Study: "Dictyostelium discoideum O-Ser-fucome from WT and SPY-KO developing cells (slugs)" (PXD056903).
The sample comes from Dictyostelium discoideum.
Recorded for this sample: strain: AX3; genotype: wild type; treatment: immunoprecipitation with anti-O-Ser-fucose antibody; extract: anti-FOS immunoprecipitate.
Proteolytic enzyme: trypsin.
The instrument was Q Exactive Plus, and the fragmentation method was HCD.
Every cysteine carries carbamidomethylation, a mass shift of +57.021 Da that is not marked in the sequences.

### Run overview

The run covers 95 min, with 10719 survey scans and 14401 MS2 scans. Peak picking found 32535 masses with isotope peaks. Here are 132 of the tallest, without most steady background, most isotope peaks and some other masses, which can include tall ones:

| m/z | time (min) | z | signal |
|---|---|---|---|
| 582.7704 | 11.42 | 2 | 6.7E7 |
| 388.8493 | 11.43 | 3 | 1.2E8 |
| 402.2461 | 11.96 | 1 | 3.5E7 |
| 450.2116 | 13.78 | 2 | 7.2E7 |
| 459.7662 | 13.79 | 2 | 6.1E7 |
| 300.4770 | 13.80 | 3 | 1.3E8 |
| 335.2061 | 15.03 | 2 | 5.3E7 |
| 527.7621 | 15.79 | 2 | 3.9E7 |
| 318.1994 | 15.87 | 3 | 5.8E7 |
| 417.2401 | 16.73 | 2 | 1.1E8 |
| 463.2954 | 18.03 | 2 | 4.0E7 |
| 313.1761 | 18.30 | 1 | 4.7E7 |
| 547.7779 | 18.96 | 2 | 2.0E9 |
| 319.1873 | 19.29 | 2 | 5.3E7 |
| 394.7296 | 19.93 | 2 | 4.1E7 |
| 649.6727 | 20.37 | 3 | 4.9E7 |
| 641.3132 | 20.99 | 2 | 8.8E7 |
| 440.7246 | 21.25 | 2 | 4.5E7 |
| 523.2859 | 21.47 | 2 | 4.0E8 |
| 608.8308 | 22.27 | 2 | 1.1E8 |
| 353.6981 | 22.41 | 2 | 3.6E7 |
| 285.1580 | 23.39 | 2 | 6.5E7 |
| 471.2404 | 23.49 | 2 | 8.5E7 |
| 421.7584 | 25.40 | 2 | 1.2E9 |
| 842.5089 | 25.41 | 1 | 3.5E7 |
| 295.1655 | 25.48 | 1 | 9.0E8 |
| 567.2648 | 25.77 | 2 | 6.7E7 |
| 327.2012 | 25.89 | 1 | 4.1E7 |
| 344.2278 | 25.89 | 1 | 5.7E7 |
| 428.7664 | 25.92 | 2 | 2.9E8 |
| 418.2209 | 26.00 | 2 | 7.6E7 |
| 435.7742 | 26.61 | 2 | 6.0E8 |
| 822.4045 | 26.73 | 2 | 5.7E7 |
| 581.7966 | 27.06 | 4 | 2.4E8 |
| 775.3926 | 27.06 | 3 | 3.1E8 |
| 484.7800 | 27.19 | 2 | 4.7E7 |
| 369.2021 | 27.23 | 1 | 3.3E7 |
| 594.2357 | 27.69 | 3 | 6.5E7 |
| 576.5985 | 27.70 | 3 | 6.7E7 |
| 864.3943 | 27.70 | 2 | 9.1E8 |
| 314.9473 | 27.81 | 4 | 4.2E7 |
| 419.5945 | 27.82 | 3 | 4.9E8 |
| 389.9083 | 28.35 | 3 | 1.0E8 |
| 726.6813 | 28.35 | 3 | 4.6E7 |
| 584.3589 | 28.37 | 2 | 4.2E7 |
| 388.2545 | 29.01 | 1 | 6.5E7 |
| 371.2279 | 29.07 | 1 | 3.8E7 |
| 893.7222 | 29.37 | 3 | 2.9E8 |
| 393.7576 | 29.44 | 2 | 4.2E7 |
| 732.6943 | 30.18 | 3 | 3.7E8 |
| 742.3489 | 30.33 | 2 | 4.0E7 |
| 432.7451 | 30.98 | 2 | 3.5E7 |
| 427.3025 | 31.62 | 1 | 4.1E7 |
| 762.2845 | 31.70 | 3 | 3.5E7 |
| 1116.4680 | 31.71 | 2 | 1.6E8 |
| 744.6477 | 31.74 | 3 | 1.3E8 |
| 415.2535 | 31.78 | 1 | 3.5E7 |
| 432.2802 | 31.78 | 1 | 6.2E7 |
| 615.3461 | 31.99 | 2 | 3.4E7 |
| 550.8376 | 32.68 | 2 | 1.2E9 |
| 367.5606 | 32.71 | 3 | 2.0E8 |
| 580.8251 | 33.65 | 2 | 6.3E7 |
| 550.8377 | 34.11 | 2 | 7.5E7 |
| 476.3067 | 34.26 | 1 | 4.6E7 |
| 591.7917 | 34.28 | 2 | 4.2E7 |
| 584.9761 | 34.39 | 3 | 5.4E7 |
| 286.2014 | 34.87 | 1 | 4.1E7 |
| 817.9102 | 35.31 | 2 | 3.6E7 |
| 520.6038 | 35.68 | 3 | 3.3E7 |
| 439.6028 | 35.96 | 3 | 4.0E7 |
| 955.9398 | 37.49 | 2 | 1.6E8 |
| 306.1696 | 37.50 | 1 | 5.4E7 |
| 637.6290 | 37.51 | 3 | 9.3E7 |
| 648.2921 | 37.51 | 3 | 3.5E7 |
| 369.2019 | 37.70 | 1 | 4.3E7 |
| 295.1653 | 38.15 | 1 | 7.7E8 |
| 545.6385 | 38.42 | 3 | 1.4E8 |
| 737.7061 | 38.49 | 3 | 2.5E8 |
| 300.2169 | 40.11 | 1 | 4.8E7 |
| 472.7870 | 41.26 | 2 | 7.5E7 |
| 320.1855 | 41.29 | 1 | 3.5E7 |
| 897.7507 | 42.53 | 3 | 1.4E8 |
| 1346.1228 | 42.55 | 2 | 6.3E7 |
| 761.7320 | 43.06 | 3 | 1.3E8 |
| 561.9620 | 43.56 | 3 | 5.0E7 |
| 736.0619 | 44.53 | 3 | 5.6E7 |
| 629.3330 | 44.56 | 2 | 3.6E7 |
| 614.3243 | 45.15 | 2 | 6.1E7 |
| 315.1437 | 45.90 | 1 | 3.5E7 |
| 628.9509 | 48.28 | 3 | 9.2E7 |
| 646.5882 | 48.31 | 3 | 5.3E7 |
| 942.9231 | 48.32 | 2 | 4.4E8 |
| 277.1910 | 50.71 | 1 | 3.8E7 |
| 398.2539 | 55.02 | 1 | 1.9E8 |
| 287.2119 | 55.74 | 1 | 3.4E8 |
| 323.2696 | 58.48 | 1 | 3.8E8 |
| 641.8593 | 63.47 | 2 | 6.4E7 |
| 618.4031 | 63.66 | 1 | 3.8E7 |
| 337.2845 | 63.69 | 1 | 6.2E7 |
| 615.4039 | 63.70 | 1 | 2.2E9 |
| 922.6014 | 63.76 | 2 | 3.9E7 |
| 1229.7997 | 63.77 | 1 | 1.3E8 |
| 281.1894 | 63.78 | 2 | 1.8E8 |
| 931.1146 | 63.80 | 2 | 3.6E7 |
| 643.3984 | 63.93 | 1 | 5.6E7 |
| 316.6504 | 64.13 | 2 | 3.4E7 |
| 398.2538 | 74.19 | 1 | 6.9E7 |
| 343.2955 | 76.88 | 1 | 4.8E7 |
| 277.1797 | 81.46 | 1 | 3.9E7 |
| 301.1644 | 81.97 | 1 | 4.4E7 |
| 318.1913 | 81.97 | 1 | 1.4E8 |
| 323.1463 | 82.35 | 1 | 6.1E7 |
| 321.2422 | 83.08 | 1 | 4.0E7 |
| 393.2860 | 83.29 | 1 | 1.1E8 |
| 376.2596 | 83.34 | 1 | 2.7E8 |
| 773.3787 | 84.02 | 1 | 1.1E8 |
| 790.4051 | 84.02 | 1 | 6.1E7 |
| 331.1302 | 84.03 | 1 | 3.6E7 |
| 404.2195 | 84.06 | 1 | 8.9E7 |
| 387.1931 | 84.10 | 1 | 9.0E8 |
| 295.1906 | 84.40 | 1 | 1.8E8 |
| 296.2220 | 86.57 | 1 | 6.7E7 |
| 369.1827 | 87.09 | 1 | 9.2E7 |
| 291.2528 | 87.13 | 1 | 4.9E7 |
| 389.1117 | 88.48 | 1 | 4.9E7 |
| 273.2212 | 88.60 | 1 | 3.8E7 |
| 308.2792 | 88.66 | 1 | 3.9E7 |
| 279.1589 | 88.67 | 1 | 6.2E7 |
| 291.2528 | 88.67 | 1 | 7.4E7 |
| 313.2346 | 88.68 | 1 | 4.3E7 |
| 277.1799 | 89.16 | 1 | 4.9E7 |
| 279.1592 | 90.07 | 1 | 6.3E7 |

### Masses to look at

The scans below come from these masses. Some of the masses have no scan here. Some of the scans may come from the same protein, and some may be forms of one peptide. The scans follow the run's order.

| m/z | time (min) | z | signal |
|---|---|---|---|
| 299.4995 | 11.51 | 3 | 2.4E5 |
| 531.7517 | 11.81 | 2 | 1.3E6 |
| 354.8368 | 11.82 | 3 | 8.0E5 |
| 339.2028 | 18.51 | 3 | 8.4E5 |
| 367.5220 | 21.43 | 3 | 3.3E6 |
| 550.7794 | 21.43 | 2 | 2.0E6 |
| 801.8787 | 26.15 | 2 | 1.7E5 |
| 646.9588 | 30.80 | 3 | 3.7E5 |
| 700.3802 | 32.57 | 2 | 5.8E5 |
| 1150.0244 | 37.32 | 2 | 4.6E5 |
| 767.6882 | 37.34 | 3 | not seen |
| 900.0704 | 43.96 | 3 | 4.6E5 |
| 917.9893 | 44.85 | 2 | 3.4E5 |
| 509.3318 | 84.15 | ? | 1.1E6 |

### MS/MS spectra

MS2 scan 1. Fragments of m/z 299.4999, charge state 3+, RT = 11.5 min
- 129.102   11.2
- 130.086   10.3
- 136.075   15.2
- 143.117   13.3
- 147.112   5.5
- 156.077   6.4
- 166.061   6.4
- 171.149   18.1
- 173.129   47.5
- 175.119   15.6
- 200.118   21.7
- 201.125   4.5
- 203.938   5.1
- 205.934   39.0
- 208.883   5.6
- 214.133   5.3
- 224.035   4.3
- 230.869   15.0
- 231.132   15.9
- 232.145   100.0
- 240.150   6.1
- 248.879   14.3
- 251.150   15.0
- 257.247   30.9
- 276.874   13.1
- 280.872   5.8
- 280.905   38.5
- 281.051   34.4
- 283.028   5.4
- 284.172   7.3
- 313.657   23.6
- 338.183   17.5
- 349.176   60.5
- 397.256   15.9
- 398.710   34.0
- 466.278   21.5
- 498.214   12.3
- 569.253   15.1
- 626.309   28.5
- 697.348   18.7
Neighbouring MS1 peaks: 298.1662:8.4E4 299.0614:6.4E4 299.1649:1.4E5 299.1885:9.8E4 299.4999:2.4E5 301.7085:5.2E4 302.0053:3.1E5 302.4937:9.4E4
Putative IDs:
1) VVACYRK selected as M+1 (very high, 99%)
Assignments: 129.102 y1-H2O | 130.086 y1-NH3 | 136.075 imm Y | 147.112 y1 | 171.149 a2 | 313.657 y4^2 | 349.176 y5^2 | 398.710 y6^2 | 466.278 y3 | 626.309 y4 | 697.348 y5

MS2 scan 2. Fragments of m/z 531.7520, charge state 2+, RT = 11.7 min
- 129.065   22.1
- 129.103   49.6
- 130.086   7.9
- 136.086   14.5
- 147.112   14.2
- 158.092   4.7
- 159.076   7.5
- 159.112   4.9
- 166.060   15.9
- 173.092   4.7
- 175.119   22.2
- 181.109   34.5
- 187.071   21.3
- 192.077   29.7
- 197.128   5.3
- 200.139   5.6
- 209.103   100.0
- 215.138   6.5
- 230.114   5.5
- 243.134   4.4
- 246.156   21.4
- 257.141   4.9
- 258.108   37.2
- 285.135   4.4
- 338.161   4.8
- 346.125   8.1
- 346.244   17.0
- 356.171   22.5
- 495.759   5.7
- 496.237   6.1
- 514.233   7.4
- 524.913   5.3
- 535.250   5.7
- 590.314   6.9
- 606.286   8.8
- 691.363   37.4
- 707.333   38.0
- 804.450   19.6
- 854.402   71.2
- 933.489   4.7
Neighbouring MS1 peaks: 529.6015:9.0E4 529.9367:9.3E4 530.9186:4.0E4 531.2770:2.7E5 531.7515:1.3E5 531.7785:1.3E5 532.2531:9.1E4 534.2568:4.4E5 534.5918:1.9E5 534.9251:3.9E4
Putative IDs:
1) AHFTASSGER (very high, 99%)
Assignments: 158.092 y1-NH3 | 159.076 int(AS) | 173.092 int(TA) | 175.119 y1 | 181.109 a2 | 187.071 int(GE) | 209.103 b2 | 257.141 int(HF-CO) | 285.135 int(HF) | 338.161 b3-H2O | 356.171 b3 | 496.237 y9^2 | 535.250 y5 | 606.286 y6 | 707.333 y7 | 854.402 y8

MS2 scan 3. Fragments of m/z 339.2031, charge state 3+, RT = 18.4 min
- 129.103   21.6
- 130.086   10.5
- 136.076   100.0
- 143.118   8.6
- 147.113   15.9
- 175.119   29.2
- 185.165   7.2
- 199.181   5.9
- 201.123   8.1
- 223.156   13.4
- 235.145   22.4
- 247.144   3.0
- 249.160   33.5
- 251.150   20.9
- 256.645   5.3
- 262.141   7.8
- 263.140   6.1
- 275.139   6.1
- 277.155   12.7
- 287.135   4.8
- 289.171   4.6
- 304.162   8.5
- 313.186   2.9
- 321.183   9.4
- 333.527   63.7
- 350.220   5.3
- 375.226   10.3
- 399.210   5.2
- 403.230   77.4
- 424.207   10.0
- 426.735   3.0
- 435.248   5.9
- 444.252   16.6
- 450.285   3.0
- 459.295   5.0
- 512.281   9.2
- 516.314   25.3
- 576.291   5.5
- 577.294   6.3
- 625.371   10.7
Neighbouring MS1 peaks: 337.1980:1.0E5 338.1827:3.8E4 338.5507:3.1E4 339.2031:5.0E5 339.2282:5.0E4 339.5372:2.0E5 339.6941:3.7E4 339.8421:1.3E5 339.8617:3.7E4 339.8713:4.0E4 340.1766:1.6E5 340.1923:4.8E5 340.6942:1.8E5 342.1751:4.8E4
Putative IDs:
1) KYVIHIDK (very high, 99%)
Assignments: 129.103 y1-H2O | 130.086 y1-NH3 | 136.076 imm Y | 147.113 y1 | 223.156 int(IH-CO) | 235.145 int(YV-CO) | 251.150 int(IH) | 256.645 y4^2 | 262.141 y2 | 263.140 int(YV) | 275.139 b2-NH3 | 313.186 y5^2 | 333.527 precursor-NH3^3 | 350.220 int(VIH) | 375.226 y3 | 426.735 b7-NH3^2 | 435.248 b7^2 | 444.252 y7^2 | 512.281 y4 | 625.371 y5

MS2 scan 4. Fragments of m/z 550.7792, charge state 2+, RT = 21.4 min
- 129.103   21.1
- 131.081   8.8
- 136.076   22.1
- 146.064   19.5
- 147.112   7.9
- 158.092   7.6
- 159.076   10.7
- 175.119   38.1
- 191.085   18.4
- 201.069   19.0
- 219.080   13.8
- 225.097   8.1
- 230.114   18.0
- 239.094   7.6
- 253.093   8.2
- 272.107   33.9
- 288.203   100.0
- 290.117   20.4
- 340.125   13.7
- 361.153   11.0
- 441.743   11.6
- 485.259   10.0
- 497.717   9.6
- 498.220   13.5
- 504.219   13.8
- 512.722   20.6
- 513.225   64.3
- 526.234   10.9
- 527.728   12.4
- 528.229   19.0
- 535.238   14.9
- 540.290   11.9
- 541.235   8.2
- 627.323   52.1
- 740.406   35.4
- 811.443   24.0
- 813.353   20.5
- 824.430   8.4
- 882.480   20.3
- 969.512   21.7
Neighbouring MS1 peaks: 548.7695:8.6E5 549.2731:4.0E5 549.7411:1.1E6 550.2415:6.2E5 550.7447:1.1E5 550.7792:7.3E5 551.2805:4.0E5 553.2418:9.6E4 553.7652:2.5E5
Putative IDs:
1) MSAALSHDLR (very high, 99%)
Assignments: 131.081 int(SA-CO) | 158.092 y1-NH3 | 159.076 int(SA) | 175.119 y1 | 191.085 a2 | 201.069 b2-H2O | 219.080 b2 | 225.097 int(SH) | 230.114 int(SAA) | 253.093 int(HD) | 272.107 b3-H2O | 288.203 y2 | 290.117 b3 | 340.125 int(SHD) | 361.153 b4 | 441.743 y8^2 | 485.259 y9^2 | 540.290 y4 | 627.323 y5 | 740.406 y6 | 811.443 y7 | 813.353 b8 | 882.480 y8 | 969.512 y9

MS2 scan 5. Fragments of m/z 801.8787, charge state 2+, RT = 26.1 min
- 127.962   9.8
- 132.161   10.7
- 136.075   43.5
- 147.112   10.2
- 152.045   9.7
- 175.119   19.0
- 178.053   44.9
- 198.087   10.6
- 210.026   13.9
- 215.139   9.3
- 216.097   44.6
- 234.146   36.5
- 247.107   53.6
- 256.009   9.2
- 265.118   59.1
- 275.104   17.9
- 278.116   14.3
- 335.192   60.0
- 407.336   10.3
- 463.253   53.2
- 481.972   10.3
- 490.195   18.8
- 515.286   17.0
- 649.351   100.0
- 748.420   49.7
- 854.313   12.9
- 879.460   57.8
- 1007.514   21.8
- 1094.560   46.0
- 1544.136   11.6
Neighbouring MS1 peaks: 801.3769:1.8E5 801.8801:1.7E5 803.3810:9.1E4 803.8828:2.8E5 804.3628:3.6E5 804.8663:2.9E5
Putative IDs:
1) EYNTSQMVSVQTSK selected as M+1 (very high, 99%)
Assignments: 136.075 imm Y | 147.112 y1 | 198.087 int(NT-H2O) | 216.097 int(NT) | 234.146 y2 | 265.118 a2 | 275.104 b2-H2O | 278.116 int(YN) | 335.192 y3 | 463.253 y4 | 490.195 b4-H2O | 649.351 y6 | 748.420 y7 | 879.460 y8 | 1007.514 y9 | 1094.560 y10

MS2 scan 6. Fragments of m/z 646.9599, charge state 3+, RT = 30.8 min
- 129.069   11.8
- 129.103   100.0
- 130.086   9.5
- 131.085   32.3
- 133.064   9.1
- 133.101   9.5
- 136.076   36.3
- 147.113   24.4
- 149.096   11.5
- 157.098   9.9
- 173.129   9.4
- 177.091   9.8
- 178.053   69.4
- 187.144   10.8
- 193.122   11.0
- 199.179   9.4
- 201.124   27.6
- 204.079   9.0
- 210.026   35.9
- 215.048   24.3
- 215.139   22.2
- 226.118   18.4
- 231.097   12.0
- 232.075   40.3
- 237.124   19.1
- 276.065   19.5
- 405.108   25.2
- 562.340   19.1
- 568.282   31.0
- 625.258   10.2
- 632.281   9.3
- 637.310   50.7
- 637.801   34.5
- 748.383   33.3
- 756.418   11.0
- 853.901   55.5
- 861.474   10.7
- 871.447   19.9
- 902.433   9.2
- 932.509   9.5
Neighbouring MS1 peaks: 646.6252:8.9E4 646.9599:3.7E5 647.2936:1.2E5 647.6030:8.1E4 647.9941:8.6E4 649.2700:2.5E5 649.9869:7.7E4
Putative IDs:
1) ACCDEIEQALTEENKK selected as M+1 (high, 90%)
Assignments: 129.103 y1-H2O | 130.086 y1-NH3 | 147.113 y1 | 204.079 a2 | 232.075 b2 | 405.108 int(CDE) | 748.383 y6 | 853.901 y14^2 | 861.474 y7 | 932.509 y8

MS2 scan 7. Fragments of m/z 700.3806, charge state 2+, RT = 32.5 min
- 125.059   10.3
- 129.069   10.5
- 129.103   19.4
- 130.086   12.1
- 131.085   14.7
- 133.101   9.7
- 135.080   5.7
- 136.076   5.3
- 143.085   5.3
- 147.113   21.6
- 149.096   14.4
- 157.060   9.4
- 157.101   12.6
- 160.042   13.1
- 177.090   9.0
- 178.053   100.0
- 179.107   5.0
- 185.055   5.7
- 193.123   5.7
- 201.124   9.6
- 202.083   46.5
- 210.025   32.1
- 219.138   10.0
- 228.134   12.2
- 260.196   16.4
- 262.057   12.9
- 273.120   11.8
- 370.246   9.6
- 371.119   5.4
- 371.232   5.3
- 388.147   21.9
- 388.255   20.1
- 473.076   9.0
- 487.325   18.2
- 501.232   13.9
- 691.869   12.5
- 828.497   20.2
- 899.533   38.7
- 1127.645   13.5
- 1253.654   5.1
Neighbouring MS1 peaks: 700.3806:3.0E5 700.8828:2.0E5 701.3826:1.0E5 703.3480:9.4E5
Putative IDs:
1) SNADLAQNVVQLK (very high, 99%)
Assignments: 129.103 y1-H2O | 130.086 y1-NH3 | 147.113 y1 | 185.055 b2-NH3 | 202.083 b2 | 228.134 int(VQ) | 260.196 y2 | 273.120 b3 | 370.246 y3-H2O | 371.119 b4-NH3 | 371.232 y3-NH3 | 388.147 b4 | 388.255 y3 | 487.325 y4 | 501.232 b5 | 691.869 precursor-NH3^2 | 828.497 y7 | 899.533 y8 | 1127.645 y10 | 1253.654 b12

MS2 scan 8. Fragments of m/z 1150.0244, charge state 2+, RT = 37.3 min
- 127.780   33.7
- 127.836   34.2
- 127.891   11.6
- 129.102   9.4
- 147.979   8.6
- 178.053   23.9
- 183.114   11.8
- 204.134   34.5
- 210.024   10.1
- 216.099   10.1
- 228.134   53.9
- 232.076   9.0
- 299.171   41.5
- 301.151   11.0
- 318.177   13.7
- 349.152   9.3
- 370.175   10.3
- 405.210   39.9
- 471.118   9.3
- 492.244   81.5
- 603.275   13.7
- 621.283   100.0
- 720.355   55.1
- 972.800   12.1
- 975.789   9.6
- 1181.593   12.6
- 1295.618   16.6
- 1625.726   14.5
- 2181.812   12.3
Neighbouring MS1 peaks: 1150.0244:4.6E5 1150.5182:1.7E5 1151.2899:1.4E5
Putative IDs:
1) LNACNTGCLNSFNIVESSNGK (very high, 99%)
Assignments: 129.102 y1-H2O | 204.134 y2 | 216.099 int(NT) | 228.134 b2 | 232.076 int(AC) | 299.171 b3 | 301.151 y3-NH3 | 318.177 y3 | 349.152 int(NSF) | 405.210 y4 | 492.244 y5 | 603.275 y6-H2O | 621.283 y6 | 720.355 y7 | 1295.618 y12

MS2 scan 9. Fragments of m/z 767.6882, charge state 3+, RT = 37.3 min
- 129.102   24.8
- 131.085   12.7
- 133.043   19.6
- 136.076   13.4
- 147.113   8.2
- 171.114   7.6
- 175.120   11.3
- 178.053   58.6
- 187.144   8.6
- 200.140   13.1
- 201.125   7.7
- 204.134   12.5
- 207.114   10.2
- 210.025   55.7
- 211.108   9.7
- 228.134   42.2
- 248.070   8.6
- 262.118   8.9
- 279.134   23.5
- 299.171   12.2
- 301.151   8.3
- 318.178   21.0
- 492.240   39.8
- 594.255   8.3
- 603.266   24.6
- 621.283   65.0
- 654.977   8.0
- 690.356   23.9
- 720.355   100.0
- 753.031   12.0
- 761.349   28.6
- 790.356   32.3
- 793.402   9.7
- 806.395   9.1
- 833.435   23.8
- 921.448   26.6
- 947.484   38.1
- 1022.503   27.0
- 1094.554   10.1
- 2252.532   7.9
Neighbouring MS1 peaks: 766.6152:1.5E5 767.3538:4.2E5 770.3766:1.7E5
Putative IDs:
1) LNACNTGCLNSFNIVESSNGK selected as M+2 (very high, 98%)
Assignments: 129.102 y1-H2O | 133.043 imm C(cam) | 147.113 y1 | 200.140 a2 | 204.134 y2 | 211.108 b2-NH3 | 228.134 b2 | 262.118 int(FN) | 299.171 b3 | 301.151 y3-NH3 | 318.178 y3 | 492.240 y5 | 603.266 y6-H2O | 621.283 y6 | 720.355 y7 | 761.349 precursor-NH3^3 | 833.435 y8 | 947.484 y9 | 1094.554 y10

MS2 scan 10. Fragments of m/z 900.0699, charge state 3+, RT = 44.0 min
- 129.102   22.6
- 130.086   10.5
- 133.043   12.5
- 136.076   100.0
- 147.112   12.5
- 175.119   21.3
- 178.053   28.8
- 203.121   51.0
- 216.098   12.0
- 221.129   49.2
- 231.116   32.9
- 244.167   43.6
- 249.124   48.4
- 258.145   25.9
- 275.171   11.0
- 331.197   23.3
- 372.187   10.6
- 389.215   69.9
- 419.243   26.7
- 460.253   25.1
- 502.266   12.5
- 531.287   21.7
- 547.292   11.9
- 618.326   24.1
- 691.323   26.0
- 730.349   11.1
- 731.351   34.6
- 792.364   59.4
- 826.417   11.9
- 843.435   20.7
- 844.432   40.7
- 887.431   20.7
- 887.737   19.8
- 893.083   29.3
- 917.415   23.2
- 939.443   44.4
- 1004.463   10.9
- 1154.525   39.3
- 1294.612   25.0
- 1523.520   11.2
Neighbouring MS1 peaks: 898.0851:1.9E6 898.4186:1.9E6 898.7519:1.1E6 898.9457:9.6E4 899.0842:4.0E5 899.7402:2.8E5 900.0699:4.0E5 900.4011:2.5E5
Putative IDs:
1) TFINAACSGEYESLSQFTCAANQK selected as M+1 (very high, 99%)
Assignments: 129.102 y1-H2O | 130.086 y1-NH3 | 133.043 imm C(cam) | 136.076 imm Y | 147.112 y1 | 216.098 int(SQ) | 221.129 a2 | 231.116 b2-H2O | 249.124 b2 | 258.145 y2-NH3 | 275.171 y2 | 372.187 y3-NH3 | 389.215 y3 | 460.253 y4 | 531.287 y5 | 547.292 b5 | 618.326 b6 | 691.323 y6 | 792.364 y7 | 939.443 y8 | 1154.525 y10

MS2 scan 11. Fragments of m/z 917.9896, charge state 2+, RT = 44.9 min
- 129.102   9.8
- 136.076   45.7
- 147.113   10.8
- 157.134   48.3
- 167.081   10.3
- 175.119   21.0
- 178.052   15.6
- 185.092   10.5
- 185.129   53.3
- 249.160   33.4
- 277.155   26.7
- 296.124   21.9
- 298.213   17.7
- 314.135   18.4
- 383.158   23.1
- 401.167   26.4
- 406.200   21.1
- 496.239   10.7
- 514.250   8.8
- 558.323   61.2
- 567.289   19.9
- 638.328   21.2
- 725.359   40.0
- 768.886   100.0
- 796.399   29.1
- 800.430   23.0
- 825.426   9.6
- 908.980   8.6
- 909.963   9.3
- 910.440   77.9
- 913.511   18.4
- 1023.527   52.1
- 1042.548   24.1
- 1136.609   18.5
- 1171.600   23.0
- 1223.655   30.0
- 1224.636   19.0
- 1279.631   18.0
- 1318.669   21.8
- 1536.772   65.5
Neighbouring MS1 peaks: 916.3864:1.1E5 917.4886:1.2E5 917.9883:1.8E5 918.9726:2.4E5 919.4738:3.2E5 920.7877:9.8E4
Putative IDs:
1) ALLPSESLLNASAGSTFR selected as M+1 (very high, 99%)
Assignments: 157.134 a2 | 167.081 int(PS-H2O) | 175.119 y1 | 185.092 int(PS) | 185.129 b2 | 296.124 int(PSE-H2O) | 298.213 b3 | 314.135 int(PSE) | 401.167 int(PSES) | 514.250 int(PSESL) | 567.289 y5 | 638.328 y6 | 725.359 y7 | 768.886 y15^2 | 796.399 y8 | 825.426 y16^2 | 908.980 precursor-NH3^2 | 910.440 y9 | 1023.527 y10 | 1136.609 y11 | 1223.655 y12 | 1536.772 y15

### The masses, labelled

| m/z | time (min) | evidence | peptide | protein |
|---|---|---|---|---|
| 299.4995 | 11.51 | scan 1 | VVACYRK selected as M+1 | rpl26 |
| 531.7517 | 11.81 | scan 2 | AHFTASSGER | rpl26 |
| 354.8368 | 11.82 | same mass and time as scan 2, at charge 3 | AHFTASSGER | rpl26 |
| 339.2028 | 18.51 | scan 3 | KYVIHIDK | rpl26 |
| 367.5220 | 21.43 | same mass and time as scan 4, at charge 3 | MSAALSHDLR | rpl26 |
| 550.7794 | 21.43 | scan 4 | MSAALSHDLR | rpl26 |
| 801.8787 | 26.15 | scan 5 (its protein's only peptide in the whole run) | EYNTSQMVSVQTSK selected as M+1 | acpB (rests on one peptide) |
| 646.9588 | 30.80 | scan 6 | ACCDEIEQALTEENKK selected as M+1 | Uncharacterized protein (Q55CE9) |
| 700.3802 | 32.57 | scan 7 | SNADLAQNVVQLK | Uncharacterized protein (Q55CE9) |
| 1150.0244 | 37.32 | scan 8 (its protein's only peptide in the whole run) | LNACNTGCLNSFNIVESSNGK | ponA (rests on one peptide) |
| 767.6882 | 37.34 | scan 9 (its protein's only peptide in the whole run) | LNACNTGCLNSFNIVESSNGK selected as M+2 | ponA (rests on one peptide) |
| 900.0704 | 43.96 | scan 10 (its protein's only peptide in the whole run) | TFINAACSGEYESLSQFTCAANQK selected as M+1 | ponA (rests on one peptide) |
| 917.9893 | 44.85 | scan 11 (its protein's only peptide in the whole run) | ALLPSESLLNASAGSTFR selected as M+1 | acpB (rests on one peptide) |
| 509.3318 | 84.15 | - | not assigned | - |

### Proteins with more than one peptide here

- Scans 1, 2, 3 and 4: 4 peptides of Large ribosomal subunit protein uL24 (rpl26, Q54QM8). These scans cover residues 17-26, 30-39 and 69-83 of its 139 residues.
- Scans 5 and 11: 2 peptides of F-actin-capping protein subunit alpha (acpB, P13022). These scans cover residues 32-63 of its 281 residues.
- Scans 6 and 7: 2 peptides of Uncharacterized protein (DDB_G0270088, Q55CE9). These scans cover residues 393-405 and 526-541 of its 559 residues.
- Scans 8, 9 and 10: 2 peptides of Ponticulin (ponA, P54660). These scans cover residues 45-65 and 71-94 of its 143 residues.